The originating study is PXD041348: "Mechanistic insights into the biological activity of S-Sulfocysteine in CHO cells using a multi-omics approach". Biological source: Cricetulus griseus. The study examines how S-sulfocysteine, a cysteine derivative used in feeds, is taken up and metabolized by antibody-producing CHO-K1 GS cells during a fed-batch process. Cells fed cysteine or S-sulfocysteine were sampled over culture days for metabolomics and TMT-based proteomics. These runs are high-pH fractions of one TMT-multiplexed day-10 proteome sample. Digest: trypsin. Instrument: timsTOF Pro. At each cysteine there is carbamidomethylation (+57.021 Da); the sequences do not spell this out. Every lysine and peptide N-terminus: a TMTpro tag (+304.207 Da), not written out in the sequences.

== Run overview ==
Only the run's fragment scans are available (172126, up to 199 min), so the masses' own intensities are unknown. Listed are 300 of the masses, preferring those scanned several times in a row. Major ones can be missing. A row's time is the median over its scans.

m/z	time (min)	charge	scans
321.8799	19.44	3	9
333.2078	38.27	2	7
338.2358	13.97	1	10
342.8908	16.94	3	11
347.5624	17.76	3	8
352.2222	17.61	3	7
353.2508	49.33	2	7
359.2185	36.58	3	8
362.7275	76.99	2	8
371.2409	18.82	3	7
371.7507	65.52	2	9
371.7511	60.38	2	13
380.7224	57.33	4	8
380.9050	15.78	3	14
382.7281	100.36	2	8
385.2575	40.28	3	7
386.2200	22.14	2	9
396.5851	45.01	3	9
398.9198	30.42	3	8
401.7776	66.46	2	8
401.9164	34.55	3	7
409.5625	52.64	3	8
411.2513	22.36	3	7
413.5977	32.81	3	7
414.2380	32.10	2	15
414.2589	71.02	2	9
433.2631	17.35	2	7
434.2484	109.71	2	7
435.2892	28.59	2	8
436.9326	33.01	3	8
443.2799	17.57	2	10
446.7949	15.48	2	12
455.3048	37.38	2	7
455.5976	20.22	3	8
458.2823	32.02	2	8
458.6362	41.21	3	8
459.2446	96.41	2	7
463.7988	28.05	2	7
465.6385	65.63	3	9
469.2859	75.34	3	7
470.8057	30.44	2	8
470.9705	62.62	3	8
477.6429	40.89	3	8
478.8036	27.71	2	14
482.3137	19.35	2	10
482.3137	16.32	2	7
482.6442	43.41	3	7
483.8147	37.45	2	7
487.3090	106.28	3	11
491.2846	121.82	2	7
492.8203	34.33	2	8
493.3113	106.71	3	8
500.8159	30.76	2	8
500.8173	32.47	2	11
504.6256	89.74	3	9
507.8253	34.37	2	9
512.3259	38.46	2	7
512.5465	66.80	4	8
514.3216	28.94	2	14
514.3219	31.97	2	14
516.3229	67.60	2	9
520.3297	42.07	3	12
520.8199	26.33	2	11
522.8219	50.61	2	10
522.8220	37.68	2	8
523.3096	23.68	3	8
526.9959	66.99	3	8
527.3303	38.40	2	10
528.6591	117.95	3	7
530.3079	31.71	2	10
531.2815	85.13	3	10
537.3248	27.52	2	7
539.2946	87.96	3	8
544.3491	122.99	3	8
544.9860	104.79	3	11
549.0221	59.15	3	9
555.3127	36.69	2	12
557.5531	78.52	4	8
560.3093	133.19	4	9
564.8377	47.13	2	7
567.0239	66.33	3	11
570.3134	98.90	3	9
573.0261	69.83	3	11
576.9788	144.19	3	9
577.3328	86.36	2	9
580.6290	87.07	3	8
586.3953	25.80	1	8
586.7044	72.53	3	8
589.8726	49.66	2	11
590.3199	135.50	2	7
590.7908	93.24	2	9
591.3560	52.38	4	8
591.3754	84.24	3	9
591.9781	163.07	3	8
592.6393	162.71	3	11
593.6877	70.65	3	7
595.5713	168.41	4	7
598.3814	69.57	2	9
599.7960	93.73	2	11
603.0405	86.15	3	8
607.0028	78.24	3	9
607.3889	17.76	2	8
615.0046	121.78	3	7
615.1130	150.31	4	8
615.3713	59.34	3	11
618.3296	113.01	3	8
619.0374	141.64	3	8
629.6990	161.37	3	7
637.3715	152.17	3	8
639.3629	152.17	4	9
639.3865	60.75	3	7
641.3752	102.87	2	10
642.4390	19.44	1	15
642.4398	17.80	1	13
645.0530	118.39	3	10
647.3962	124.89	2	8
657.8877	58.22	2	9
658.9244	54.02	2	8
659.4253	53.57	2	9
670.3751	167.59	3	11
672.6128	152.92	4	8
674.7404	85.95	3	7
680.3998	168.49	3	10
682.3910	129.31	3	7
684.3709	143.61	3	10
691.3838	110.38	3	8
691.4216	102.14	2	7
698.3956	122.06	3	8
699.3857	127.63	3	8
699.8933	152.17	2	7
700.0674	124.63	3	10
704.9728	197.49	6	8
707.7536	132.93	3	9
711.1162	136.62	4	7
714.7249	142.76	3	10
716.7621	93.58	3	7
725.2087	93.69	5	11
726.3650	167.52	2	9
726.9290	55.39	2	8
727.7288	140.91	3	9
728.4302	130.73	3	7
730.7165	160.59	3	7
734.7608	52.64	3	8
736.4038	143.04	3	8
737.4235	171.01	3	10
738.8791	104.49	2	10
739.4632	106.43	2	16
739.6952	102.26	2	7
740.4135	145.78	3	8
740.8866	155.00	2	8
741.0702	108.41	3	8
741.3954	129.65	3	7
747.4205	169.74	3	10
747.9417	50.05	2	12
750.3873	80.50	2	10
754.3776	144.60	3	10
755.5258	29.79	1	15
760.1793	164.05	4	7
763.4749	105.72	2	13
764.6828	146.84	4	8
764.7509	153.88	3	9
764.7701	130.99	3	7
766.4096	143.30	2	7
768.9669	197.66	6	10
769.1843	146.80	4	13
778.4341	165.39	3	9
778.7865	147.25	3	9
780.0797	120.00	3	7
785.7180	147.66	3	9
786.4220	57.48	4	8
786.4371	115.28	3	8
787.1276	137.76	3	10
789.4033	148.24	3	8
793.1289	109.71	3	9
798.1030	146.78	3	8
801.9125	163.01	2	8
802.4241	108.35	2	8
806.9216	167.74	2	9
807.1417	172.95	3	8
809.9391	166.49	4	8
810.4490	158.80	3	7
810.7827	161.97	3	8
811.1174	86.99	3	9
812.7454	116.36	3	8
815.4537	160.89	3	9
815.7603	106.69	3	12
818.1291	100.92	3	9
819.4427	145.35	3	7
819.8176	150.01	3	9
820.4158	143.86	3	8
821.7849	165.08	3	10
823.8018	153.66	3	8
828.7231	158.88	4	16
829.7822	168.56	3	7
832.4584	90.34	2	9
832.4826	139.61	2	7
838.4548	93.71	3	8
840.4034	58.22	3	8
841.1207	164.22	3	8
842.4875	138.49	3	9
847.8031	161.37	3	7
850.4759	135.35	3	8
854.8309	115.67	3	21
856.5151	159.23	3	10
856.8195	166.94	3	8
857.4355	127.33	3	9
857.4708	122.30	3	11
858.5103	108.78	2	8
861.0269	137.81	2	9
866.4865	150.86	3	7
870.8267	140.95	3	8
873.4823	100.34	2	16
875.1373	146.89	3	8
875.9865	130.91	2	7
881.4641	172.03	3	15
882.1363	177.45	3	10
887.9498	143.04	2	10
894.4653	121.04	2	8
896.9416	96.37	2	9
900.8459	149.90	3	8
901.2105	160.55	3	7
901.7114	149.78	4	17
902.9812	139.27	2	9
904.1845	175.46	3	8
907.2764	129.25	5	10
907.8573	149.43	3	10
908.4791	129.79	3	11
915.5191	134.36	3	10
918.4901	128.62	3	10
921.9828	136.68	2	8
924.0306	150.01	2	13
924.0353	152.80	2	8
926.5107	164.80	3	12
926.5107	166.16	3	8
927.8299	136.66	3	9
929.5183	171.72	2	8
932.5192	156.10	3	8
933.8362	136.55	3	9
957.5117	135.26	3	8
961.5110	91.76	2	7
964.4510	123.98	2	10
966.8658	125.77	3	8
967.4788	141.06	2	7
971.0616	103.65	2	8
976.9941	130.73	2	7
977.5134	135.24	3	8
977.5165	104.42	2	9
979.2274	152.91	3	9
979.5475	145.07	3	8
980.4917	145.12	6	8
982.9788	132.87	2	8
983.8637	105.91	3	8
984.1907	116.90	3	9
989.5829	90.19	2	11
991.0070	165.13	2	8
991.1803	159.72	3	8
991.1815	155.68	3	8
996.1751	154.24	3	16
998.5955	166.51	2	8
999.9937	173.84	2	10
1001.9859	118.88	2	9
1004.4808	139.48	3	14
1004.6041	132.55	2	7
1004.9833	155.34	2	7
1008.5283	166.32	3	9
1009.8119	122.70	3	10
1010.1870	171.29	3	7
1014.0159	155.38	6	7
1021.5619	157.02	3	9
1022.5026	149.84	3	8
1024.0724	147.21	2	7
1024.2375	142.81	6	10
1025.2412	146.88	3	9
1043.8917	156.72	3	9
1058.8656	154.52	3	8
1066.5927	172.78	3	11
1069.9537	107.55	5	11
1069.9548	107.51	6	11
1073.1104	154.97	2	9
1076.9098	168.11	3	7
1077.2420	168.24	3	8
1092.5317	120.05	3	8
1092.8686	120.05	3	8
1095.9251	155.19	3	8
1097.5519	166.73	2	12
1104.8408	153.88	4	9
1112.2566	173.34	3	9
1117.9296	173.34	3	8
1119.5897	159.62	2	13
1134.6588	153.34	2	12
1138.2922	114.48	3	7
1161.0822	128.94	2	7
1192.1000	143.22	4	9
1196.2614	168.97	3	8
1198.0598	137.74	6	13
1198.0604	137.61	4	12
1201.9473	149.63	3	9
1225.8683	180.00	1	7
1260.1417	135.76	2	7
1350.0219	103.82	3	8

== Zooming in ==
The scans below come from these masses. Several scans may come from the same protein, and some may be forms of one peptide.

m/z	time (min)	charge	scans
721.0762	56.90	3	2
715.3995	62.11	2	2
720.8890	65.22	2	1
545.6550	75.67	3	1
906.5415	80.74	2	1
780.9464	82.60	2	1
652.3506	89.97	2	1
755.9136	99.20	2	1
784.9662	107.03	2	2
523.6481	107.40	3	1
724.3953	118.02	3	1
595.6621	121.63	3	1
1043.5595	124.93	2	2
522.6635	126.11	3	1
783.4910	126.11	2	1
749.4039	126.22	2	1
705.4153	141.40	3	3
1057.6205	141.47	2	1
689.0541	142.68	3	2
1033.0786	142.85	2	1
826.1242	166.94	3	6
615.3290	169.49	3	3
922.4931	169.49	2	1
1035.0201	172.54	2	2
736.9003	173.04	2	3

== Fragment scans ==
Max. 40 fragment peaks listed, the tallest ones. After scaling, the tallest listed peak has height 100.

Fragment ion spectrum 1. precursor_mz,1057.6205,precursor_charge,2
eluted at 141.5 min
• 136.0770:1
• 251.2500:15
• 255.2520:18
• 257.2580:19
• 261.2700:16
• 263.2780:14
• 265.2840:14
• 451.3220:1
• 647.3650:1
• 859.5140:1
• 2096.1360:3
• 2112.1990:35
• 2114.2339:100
Interpreted peaks:
mz,ion
136.0770,immonium Y
451.3220,y1+
647.3650,b3+
859.5140,b5+
2114.2339,precursor+
Candidates:
1) QDVVILDSVNYIK (confidence 90%)
From: Protein KTI12 homolog (Kti12, A0A9J7JHG6)

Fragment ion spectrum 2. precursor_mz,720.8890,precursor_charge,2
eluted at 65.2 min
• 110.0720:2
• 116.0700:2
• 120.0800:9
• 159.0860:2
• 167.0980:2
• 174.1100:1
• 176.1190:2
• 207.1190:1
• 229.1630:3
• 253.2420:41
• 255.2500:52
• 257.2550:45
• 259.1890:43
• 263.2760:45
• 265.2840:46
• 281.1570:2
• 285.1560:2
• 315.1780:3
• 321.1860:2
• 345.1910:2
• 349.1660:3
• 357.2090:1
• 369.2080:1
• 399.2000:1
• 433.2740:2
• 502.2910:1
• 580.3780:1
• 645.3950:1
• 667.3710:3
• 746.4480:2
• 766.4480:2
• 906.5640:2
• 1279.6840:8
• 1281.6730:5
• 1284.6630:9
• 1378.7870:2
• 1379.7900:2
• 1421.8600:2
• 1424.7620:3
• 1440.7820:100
Interpreted peaks:
mz,ion
120.0800,immonium F
433.2740,b2+
502.2910,b3-H2O+
667.3710,b4+
766.4480,b5+
1440.7820,precursor+
Candidates:
1) GASFVTSTNPR (confidence 90%)
From: DNA ligase (Lig3, G3GTU1)

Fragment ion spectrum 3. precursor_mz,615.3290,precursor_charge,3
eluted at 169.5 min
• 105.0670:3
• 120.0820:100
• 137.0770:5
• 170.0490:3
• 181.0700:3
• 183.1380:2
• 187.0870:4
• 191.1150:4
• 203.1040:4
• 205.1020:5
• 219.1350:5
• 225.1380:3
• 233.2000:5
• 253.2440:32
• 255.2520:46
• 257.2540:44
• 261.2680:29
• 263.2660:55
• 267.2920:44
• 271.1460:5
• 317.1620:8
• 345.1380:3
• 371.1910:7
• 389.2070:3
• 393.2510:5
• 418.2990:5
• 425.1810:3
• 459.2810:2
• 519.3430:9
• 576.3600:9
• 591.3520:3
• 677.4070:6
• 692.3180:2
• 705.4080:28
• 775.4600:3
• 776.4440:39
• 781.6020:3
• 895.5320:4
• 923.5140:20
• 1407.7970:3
Interpreted peaks:
mz,ion
120.0820,immonium F
345.1380,int SQE
371.1910,y3-H2O+
389.2070,y3+
418.2990,b1+
519.3430,b2+
576.3600,b3+
705.4080,b4+
776.4440,b5+
923.5140,b6+
Candidates:
1) ITGEAFVQFASQEL (confidence 99%)
From: Heterogeneous nuclear ribonucleoprotein F (Hnrnpf, A0A8C2M9S5)

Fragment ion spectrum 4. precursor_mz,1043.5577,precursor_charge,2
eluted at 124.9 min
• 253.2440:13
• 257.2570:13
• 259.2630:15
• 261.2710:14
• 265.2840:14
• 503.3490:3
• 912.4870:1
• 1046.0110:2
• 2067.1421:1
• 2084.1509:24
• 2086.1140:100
Interpreted peaks:
mz,ion
503.3490,b2+
912.4870,y6+
2086.1140,precursor+
Candidates:
1) VVPNPFSESAGDMK (confidence 60%)
From: DNA ligase (Lig3, G3GTU1), if the peptide is right

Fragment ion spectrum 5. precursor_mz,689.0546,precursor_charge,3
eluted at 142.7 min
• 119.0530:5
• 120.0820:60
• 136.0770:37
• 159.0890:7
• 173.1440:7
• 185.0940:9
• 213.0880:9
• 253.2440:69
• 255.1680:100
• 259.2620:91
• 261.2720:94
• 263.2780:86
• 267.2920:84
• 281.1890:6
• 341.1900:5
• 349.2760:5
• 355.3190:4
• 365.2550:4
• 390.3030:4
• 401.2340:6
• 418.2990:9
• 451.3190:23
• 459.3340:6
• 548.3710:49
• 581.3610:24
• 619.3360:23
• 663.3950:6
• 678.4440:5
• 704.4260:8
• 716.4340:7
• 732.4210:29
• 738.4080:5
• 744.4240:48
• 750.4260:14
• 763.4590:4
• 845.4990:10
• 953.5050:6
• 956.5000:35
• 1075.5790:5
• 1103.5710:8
Interpreted peaks:
mz,ion
120.0820,immonium F
136.0770,immonium Y
390.3030,a1+
418.2990,b1+
451.3190,y1+
548.3710,y2+
581.3610,b2+
663.3950,y3+
716.4340,a3+
732.4210,y4-H2O+
744.4240,b3+
750.4260,y4+
956.5000,b5+
1075.5790,a6+
1103.5710,b6+
Candidates:
1) IYYPDFIVSDPK (confidence 99%)
From: DNA ligase (Lig3, G3GTU1)

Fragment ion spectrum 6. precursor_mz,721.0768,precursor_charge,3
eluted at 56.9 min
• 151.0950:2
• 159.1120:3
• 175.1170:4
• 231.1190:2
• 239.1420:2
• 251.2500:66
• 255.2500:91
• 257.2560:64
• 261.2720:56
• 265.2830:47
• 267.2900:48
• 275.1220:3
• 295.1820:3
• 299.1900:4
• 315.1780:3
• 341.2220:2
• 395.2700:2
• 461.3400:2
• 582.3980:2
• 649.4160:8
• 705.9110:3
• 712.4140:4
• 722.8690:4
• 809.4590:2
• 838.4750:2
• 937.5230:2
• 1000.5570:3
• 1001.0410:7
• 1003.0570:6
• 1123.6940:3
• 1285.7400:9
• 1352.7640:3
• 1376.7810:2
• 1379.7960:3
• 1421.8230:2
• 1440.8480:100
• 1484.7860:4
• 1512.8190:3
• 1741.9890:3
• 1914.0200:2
Interpreted peaks:
mz,ion
649.4160,y3+
809.4590,y4+
937.5230,y5+
1352.7640,b7+
1512.8190,b8+
Candidates:
1) KAADETQCPTK (confidence 90%)
From: DNA ligase (Lig3, G3GTU1)

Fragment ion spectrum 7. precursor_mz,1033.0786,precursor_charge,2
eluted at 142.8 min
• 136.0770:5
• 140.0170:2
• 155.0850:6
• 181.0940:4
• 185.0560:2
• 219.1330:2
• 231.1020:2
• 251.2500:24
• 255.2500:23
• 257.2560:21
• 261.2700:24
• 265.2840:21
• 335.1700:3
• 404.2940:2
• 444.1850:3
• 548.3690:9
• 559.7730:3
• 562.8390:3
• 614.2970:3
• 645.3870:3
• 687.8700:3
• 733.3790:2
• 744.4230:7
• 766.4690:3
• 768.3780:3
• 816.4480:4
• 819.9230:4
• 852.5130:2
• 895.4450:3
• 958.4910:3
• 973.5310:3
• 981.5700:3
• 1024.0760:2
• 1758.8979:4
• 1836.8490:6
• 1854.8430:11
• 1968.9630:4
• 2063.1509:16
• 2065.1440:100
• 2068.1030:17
Interpreted peaks:
mz,ion
136.0770,immonium Y
548.3690,y2+
645.3870,y3-H2O+
744.4230,b3+
1024.0760,precursor-H2O++
2065.1440,precursor+
Candidates:
1) IYYPDFIVSDPK (confidence 60%)
From: DNA ligase (Lig3, G3GTU1), if the peptide is right

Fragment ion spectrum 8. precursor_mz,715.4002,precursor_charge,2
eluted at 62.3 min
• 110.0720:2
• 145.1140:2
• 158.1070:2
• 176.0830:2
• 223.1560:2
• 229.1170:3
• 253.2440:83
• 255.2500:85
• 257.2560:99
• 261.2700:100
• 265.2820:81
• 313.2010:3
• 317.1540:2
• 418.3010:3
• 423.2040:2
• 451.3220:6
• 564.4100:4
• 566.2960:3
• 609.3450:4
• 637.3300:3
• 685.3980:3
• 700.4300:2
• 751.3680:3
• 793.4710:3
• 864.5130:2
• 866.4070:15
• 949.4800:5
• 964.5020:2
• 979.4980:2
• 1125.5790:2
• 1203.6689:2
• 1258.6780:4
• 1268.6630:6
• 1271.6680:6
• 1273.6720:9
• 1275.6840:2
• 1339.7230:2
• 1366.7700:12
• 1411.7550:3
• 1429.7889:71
Interpreted peaks:
mz,ion
451.3220,y1+
564.4100,y2+
566.2960,b2+
609.3450,a3+
637.3300,b3+
751.3680,b4+
793.4710,y4+
864.5130,y5+
866.4070,b5+
979.4980,b6+
Candidates:
1) CTANDLK (confidence 90%)
From: DNA ligase (Lig3, G3GTU1)

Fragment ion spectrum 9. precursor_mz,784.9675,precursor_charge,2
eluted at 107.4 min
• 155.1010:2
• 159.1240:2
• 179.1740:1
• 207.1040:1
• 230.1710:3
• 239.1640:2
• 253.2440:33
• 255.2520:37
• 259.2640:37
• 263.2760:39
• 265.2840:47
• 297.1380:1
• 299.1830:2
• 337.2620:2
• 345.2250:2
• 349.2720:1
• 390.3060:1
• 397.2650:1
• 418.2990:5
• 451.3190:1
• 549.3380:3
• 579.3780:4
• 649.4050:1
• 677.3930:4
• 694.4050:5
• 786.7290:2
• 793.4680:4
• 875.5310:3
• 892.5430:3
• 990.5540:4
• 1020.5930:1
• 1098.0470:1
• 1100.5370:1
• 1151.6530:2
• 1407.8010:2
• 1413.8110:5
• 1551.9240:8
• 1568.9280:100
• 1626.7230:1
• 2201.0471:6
Interpreted peaks:
mz,ion
390.3060,a1+
418.2990,b1+
451.3190,y1+
549.3380,b2+
579.3780,y2+
649.4050,a3+
677.3930,b3+
694.4050,y3+
793.4680,y4+
875.5310,b5+
892.5430,y5+
990.5540,b6+
1020.5930,y6+
1151.6530,y7+
1568.9280,precursor+
Candidates:
1) IMQVVDQK (confidence 90%)
From: Acid ceramidase (Asah1, A0A9J7EZ11)

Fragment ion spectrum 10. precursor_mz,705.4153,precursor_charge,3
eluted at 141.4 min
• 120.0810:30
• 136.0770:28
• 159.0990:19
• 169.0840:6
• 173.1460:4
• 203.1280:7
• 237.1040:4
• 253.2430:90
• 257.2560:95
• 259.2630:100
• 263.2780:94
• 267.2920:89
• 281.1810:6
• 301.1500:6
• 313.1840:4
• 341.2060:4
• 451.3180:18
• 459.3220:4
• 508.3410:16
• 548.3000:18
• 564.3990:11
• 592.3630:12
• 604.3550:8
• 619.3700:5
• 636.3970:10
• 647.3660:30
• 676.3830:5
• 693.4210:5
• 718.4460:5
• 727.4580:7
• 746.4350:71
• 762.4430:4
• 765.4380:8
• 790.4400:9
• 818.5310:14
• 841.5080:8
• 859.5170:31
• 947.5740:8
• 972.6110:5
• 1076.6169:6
The same neutral mass as scan 1, in a different charge state and at about the same time. Recurring here: that scan's b3+, b5+ and y1+.
Interpreted peaks:
mz,ion
136.0770,immonium Y
301.1500,int SVN
451.3180,y1+
548.3000,b2+
564.3990,y2+
619.3700,a3+
647.3660,b3+
727.4580,y3+
746.4350,b4+
841.5080,y4+
859.5170,b5+
Candidates:
1) QDVVILDSVNYIK (confidence 99%)
From: Protein KTI12 homolog (Kti12, A0A9J7JHG6)
Another precursor seems to contribute: ISSLLEEQFQQGK (3+), giving y2+ 508.3410, b3+ 592.3630, y3+ 636.3970, b5+ 818.5310, b6+ 947.5740, b7+ 1076.6169

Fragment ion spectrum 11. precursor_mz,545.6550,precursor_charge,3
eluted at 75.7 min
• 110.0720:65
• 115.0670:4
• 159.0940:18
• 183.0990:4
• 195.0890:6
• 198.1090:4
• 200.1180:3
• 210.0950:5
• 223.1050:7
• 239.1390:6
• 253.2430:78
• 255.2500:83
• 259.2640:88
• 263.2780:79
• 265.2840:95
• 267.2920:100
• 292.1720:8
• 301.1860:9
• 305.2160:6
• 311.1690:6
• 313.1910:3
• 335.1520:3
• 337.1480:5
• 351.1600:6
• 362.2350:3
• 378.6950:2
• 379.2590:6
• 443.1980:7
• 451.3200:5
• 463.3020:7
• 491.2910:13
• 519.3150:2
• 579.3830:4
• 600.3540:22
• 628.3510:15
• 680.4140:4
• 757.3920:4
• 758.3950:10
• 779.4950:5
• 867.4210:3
Interpreted peaks:
mz,ion
110.0720,immonium H
159.0940,immonium W
305.2160,cleaved tag
451.3200,y1+
463.3020,a1+
491.2910,b1+
579.3830,y2+
600.3540,a2+
628.3510,b2+
680.4140,y3+
757.3920,b3+
779.4950,y4+
Candidates:
1) WHEVVTQK (confidence 99%)
From: Acid ceramidase (Asah1, A0A9J7EZ11)

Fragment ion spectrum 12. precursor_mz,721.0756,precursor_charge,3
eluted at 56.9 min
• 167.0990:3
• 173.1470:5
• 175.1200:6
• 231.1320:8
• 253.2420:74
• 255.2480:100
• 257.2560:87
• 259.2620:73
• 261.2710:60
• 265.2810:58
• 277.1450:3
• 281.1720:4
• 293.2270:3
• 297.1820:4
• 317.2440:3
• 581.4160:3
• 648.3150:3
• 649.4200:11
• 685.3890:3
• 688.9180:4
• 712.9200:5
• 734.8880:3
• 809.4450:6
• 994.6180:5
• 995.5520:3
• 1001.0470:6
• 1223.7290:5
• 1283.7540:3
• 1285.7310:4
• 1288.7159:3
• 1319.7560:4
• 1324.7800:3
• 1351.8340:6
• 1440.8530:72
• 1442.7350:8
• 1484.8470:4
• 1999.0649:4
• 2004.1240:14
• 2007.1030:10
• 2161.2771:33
Interpreted peaks:
mz,ion
649.4200,y3+
809.4450,y4+
994.6180,b4+
Candidates:
1) KAADETQCPTK (confidence 90%)
From: DNA ligase (Lig3, G3GTU1)

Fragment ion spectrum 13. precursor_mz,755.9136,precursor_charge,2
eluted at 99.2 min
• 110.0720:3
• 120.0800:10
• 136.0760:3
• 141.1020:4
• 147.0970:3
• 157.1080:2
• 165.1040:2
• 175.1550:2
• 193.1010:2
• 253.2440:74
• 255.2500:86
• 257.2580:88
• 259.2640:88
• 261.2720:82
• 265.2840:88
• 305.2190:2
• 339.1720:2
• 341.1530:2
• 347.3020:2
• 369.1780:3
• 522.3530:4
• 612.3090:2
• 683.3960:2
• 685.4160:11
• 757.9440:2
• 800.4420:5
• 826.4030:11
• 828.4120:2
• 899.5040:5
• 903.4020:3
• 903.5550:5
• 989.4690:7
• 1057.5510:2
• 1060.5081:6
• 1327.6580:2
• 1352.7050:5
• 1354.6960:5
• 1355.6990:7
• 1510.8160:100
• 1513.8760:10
Interpreted peaks:
mz,ion
120.0800,immonium F
136.0760,immonium Y
522.3530,y2+
612.3090,b2+
685.4160,y3+
800.4420,y4+
826.4030,b4+
899.5040,y5+
989.4690,b5+
1060.5081,b6+
1510.8160,precursor+
Candidates:
1) FCVDYAK (confidence 90%)
From: DNA ligase (Lig3, G3GTU1)

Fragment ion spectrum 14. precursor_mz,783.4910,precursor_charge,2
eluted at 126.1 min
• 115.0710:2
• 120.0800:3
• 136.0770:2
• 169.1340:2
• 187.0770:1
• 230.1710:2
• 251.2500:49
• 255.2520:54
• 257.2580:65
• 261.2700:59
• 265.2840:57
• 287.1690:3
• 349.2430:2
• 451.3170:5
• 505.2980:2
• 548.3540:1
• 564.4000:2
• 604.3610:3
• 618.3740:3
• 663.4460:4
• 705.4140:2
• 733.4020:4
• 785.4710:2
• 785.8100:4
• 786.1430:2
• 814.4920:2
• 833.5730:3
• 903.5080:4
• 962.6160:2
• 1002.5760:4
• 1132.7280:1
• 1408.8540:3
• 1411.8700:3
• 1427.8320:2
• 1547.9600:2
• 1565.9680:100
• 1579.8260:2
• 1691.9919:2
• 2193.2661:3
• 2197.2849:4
Interpreted peaks:
mz,ion
451.3170,y1+
564.4000,y2+
604.3610,b3+
733.4020,b4+
833.5730,y5+
903.5080,b6+
962.6160,y6+
1002.5760,b7+
1132.7280,y8+
1565.9680,precursor+
Candidates:
1) EGLEGLVLK (confidence 90%)
From: DNA ligase (Lig3, G3GTU1)

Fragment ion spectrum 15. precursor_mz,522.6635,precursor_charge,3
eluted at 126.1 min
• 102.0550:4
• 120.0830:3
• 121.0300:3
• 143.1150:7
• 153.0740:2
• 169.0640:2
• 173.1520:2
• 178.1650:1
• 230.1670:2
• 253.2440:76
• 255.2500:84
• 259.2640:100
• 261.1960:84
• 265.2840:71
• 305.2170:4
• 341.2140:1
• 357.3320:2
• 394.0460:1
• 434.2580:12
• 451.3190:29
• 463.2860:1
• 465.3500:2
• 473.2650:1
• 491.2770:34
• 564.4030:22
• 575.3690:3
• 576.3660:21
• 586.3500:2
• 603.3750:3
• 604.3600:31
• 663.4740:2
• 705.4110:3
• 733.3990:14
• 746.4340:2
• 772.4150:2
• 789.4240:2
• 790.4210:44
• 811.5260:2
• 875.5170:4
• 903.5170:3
Same neutral mass as scan 14, in a different charge state and at about the same time. Recurring here: that scan's b3+, b4+, b6+, y1+ and y2+.
Interpreted peaks:
mz,ion
102.0550,immonium E
434.2580,b1+
451.3190,y1+
463.2860,a2+
473.2650,b2-H2O+
491.2770,b2+
564.4030,y2+
576.3660,a3+
586.3500,b3-H2O+
604.3600,b3+
663.4740,y3+
705.4110,a4+
733.3990,b4+
772.4150,b5-H2O+
790.4210,b5+
875.5170,a6+
903.5170,b6+
Candidates:
1) EGLEGLVLK (confidence 99%)
From: DNA ligase (Lig3, G3GTU1)

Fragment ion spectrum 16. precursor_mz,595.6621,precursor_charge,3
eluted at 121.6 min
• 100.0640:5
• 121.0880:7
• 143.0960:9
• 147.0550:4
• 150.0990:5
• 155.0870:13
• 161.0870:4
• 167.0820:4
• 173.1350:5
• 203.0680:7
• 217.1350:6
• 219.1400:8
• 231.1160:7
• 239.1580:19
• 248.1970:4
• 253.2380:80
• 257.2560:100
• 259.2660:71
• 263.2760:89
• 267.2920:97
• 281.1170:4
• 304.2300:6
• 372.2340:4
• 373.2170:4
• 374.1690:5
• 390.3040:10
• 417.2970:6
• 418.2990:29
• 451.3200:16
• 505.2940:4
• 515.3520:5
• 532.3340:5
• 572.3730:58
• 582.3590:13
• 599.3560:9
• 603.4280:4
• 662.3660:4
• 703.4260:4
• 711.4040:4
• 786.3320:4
Interpreted peaks:
mz,ion
390.3040,a1+
418.2990,b1+
451.3200,y1+
515.3520,b2+
572.3730,b3+
582.3590,y2+
711.4040,y3+
Candidates:
1) IPGPFEEEMK (confidence 99%)
From: Acid ceramidase (Asah1, A0A9J7EZ11)

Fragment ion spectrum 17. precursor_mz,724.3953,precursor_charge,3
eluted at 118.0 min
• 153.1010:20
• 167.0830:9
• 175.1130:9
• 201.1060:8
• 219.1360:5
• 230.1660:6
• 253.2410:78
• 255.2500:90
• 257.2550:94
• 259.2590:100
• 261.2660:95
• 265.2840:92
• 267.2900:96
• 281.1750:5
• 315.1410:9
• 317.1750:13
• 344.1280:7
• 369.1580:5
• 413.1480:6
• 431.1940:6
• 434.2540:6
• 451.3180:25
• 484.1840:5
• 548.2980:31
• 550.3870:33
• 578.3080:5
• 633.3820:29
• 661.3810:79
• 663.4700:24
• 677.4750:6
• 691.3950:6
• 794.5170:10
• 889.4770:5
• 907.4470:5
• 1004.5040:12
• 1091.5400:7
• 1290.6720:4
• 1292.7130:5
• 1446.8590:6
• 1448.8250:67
Interpreted peaks:
mz,ion
344.1280,int PMD
434.2540,b1+
451.3180,y1+
548.2980,b2+
550.3870,y2+
633.3820,a3+
661.3810,b3+
663.4700,y3+
794.5170,y4+
889.4770,b5+
1004.5040,b6+
1091.5400,b7+
Candidates:
1) ENIPMDSASQMIVK (confidence 99%)
From: Ubiquitin carboxyl-terminal hydrolase 16 (Usp16, G3GT04)

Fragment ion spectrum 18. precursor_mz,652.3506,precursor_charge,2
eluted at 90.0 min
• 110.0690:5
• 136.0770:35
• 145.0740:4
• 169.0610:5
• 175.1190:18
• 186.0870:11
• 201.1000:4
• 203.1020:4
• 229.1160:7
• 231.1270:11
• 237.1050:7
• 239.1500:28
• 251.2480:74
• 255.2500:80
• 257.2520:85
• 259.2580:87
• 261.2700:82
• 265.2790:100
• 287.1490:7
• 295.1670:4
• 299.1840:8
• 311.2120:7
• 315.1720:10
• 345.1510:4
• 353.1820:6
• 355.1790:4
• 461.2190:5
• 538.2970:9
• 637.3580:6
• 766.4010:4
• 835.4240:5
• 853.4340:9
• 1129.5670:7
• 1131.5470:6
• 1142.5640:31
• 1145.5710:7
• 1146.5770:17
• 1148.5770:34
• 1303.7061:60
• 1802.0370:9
Interpreted peaks:
mz,ion
136.0770,immonium Y
175.1190,y1+
538.2970,y4+
637.3580,b3+
766.4010,b4+
835.4240,b5-H2O+
853.4340,b5+
1129.5670,b7+
Candidates:
1) GQFESYLR (confidence 90%)
From: Acid ceramidase (Asah1, A0A9J7EZ11)

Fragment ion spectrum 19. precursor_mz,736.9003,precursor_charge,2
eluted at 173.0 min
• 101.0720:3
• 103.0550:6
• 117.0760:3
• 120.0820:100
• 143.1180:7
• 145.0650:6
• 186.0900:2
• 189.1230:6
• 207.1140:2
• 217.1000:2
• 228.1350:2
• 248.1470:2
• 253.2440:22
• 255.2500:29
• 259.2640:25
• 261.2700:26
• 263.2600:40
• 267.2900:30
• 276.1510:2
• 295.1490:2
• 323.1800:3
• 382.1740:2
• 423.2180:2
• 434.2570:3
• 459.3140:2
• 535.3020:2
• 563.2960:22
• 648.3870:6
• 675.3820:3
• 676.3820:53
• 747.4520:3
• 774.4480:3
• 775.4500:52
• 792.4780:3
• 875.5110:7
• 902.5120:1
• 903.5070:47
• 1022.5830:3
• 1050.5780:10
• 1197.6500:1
Interpreted peaks:
mz,ion
101.0720,immonium Q
120.0820,immonium F
189.1230,y2+
228.1350,int VQ
276.1510,y3+
382.1740,int FFS
423.2180,y4+
434.2570,b1+
535.3020,a2+
563.2960,b2+
648.3870,a3+
676.3820,b3+
747.4520,a4+
775.4500,b4+
875.5110,a5+
903.5070,b5+
1022.5830,a6+
1050.5780,b6+
1197.6500,b7+
Candidates:
1) EEIVQFFSGL (confidence 99%)
From: Heterogeneous nuclear ribonucleoprotein F (Hnrnpf, A0A8C2M9S5)

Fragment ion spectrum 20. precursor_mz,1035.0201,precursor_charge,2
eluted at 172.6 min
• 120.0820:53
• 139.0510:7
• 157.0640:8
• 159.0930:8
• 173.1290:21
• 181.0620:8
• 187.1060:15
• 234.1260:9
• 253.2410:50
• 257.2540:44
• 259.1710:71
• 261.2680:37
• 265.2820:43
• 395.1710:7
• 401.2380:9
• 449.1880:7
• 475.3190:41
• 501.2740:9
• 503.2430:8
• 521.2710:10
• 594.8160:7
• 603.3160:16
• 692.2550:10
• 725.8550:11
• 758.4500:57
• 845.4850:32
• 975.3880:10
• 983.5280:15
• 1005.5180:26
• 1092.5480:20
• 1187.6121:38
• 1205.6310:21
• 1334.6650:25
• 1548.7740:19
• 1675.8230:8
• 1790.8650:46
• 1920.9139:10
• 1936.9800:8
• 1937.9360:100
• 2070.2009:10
Interpreted peaks:
mz,ion
120.0820,immonium F
159.0930,immonium W
475.3190,b2+
521.2710,y4+
603.3160,y5-NH3+
758.4500,b4+
845.4850,b5+
1005.5180,b6+
1092.5480,b7+
1187.6121,b8-H2O+
1205.6310,b8+
1334.6650,b9+
1548.7740,b11+
1790.8650,b13+
1920.9139,b14-NH3+
1937.9360,b14+
Candidates:
1) GLPWSCSIEDVQNFL (confidence 99%)
From: Heterogeneous nuclear ribonucleoprotein F (Hnrnpf, A0A8C2M9S5)

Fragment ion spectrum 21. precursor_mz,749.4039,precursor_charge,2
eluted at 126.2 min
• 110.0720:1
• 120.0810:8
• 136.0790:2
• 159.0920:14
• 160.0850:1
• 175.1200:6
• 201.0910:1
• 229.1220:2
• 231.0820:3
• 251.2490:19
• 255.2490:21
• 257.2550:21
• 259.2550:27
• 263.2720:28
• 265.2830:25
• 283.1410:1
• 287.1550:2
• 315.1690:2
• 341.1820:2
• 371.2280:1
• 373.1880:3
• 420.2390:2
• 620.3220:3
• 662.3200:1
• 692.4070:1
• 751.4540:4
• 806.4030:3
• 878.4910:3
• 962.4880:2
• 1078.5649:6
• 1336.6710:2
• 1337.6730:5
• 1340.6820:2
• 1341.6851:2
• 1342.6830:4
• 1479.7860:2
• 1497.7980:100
Interpreted peaks:
mz,ion
120.0810,immonium F
159.0920,immonium W
175.1200,y1+
420.2390,b1+
620.3220,b3+
692.4070,y6+
806.4030,b4+
878.4910,y7+
962.4880,b6+
1078.5649,y9+
1497.7980,precursor+
Candidates:
1) DAEWVGFITR (confidence 90%)
From: Acid ceramidase (Asah1, A0A9J7EZ11)

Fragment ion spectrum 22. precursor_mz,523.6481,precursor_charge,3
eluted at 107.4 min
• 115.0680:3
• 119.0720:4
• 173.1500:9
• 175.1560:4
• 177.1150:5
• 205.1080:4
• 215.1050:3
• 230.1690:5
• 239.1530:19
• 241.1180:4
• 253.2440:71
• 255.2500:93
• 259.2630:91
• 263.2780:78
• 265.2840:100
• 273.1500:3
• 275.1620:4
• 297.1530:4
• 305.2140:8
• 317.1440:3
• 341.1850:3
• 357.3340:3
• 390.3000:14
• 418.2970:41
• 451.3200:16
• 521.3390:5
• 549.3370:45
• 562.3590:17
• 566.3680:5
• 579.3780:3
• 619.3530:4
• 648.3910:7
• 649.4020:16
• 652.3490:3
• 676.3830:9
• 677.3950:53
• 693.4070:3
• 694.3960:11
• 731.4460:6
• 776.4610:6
The same neutral mass as scan 9, in a different charge state and at about the same time. The peaks in common include scan 9's b1+, b2+, b3+, y1+, y2+ and y3+.
Interpreted peaks:
mz,ion
305.2140,cleaved tag
390.3000,a1+
418.2970,b1+
451.3200,y1+
521.3390,a2+
549.3370,b2+
562.3590,y2-NH3+
579.3780,y2+
649.4020,a3+
676.3830,y3-H2O+
677.3950,b3+
694.3960,y3+
776.4610,b4+
Candidates:
1) IMQVVDQK (confidence 99%)
From: Acid ceramidase (Asah1, A0A9J7EZ11)

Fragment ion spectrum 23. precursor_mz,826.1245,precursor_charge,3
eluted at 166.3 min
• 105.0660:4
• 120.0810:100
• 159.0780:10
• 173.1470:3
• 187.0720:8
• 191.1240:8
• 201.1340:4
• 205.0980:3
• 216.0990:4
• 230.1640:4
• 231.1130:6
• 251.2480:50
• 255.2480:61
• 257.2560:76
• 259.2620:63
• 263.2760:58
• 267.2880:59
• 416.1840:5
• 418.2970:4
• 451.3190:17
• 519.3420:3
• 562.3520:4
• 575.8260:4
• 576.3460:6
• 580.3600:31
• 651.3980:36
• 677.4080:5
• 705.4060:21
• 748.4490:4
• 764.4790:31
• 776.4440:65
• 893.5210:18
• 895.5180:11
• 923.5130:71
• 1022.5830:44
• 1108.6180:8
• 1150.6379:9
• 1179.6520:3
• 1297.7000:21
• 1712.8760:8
Against scan 3, the neutral mass is about 632.39 Da heavier. Shared peaks include scan 3's b1+, b2+, b4+, b5+ and b6+.
Interpreted peaks:
mz,ion
120.0810,immonium F
187.0720,int GE
216.0990,int SQ
418.2970,b1+
451.3190,y1+
519.3420,b2+
562.3520,y2-H2O+
580.3600,y2+
651.3980,y3+
677.4080,a4+
705.4060,b4+
748.4490,a5+
764.4790,y4+
776.4440,b5+
893.5210,y5+
895.5180,a6+
923.5130,b6+
1022.5830,b7+
1108.6180,y7+
1150.6379,b8+
1179.6520,y8+
1297.7000,b9+
1712.8760,b13+
Candidates:
1) ITGEAFVQFASQELAEK (confidence 99%)
From: Heterogeneous nuclear ribonucleoprotein F (Hnrnpf, A0A8C2M9S5)

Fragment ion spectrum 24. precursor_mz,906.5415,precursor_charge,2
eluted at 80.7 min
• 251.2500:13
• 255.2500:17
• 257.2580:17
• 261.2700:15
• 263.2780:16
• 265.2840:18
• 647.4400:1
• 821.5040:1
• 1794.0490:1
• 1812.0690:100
Interpreted peaks:
mz,ion
647.4400,y3+
821.5040,y5+
1812.0690,precursor+
Candidates:
1) VTTTGQVSSPVK (confidence 60%)
From: DNA ligase (Lig3, G3GTU1), if the peptide is right

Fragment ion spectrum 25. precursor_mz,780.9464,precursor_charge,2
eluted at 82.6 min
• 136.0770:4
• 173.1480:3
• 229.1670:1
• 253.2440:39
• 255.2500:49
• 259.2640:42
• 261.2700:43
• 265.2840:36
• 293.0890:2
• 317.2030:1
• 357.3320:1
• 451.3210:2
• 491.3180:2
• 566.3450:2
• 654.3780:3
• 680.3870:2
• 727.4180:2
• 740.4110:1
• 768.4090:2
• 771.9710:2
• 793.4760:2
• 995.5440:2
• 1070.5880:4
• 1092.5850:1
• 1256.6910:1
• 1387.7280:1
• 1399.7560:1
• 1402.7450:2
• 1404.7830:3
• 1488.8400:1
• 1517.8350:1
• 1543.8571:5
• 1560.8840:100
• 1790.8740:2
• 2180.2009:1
Interpreted peaks:
mz,ion
136.0770,immonium Y
451.3210,y1+
491.3180,b2+
566.3450,y2+
654.3780,b3+
680.3870,y3+
768.4090,b4+
793.4760,y4+
995.5440,b6+
1070.5880,y6+
1092.5850,b7-H2O+
1560.8840,precursor+
Candidates:
1) SVYNLNDK (confidence 90%)
From: DNA ligase (Lig3, G3GTU1)

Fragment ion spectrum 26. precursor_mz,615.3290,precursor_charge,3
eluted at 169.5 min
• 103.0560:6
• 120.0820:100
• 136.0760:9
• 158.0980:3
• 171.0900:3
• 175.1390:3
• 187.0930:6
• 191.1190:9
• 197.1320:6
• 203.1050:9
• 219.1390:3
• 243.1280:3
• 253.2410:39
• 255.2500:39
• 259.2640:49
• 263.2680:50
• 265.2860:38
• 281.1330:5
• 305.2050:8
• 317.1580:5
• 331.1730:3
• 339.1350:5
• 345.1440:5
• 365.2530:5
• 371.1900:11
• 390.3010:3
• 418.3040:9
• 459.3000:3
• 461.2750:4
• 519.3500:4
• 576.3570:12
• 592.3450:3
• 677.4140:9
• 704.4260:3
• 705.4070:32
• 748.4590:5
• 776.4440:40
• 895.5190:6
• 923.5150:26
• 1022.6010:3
The same precursor as scan 3 and at about the same time. Recurring here: that scan's b1+, b2+, b3+, b4+, b5+ and b6+.
Interpreted peaks:
mz,ion
120.0820,immonium F
371.1900,y3-H2O+
390.3010,a1+
418.3040,b1+
519.3500,b2+
576.3570,b3+
677.4140,a4+
705.4070,b4+
776.4440,b5+
895.5190,a6+
923.5150,b6+
1022.6010,b7+
Candidates:
1) ITGEAFVQFASQEL (confidence 99%)
From: Heterogeneous nuclear ribonucleoprotein F (Hnrnpf, A0A8C2M9S5)

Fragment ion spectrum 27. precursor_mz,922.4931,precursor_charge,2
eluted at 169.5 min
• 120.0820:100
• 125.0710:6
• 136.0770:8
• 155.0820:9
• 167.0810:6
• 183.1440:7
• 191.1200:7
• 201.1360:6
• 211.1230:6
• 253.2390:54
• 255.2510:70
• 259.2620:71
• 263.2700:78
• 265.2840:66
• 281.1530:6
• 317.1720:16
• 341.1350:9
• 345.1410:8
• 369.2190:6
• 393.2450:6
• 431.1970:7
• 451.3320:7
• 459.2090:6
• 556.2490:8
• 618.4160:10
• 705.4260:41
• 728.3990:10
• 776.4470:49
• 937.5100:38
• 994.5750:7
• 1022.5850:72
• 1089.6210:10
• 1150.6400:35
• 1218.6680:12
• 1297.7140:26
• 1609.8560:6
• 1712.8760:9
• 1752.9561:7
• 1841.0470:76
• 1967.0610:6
Compared with scan 23, the neutral mass is about 632.38 Da lighter. The peaks in common include scan 23's b5+, b7+, b8+, b9+ and b13+.
Interpreted peaks:
mz,ion
120.0820,immonium F
345.1410,int SQE
459.2090,y4-NH3+
776.4470,b5+
1022.5850,b7+
1150.6400,b8+
1297.7140,b9+
1712.8760,b13+
Candidates:
1) ITGEAFVQFASQEL (confidence 65%)
From: Heterogeneous nuclear ribonucleoprotein F (Hnrnpf, A0A8C2M9S5), if the peptide is right

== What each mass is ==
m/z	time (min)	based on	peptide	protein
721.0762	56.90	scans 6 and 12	KAADETQCPTK	Lig3
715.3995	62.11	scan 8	CTANDLK	Lig3
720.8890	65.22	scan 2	GASFVTSTNPR	Lig3
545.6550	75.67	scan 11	WHEVVTQK	Asah1
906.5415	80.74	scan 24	VTTTGQVSSPVK (uncertain)	Lig3, if the peptide is right
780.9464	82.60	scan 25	SVYNLNDK	Lig3
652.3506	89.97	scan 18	GQFESYLR	Asah1
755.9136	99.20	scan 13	FCVDYAK	Lig3
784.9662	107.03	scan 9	IMQVVDQK	Asah1
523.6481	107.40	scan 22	IMQVVDQK	Asah1
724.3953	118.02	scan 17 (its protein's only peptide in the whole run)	ENIPMDSASQMIVK	Usp16 (rests on one peptide)
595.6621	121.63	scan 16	IPGPFEEEMK	Asah1
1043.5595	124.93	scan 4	VVPNPFSESAGDMK (uncertain)	Lig3, if the peptide is right
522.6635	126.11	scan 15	EGLEGLVLK	Lig3
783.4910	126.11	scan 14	EGLEGLVLK	Lig3
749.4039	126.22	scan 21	DAEWVGFITR	Asah1
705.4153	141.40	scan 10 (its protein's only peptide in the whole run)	QDVVILDSVNYIK	Kti12 (rests on one peptide)
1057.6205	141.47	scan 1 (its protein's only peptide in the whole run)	QDVVILDSVNYIK	Kti12 (rests on one peptide)
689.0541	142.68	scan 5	IYYPDFIVSDPK	Lig3
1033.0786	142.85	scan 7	IYYPDFIVSDPK (uncertain)	Lig3, if the peptide is right
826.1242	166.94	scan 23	ITGEAFVQFASQELAEK	Hnrnpf
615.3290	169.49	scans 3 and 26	ITGEAFVQFASQEL	Hnrnpf
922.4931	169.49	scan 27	ITGEAFVQFASQEL (uncertain)	Hnrnpf, if the peptide is right
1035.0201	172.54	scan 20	GLPWSCSIEDVQNFL	Hnrnpf
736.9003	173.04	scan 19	EEIVQFFSGL	Hnrnpf

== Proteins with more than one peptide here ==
- Scans 2, 5, 6, 8, 12, 13, 14, 15 and 25: 7 peptides of DNA ligase (Lig3, G3GTU1). These scans cover residues 94-100, 215-225, 319-326, 406-412, 653-661, 767-778 and 927-937 of its 1014 residues. Scans 4, 7 and 24 may belong here too.
- Scans 3, 19, 20, 23 and 26: 4 peptides of Heterogeneous nuclear ribonucleoprotein F (Hnrnpf, A0A8C2M9S5). These scans cover residues 17-31, 125-134 and 151-167 of its 415 residues. Scan 27 may belong here too.
- Scans 9, 11, 16, 18, 21 and 22: 5 peptides of Acid ceramidase (Asah1, A0A9J7EZ11). These scans cover residues 117-124, 148-155, 163-172, 300-309 and 434-441 of its 450 residues.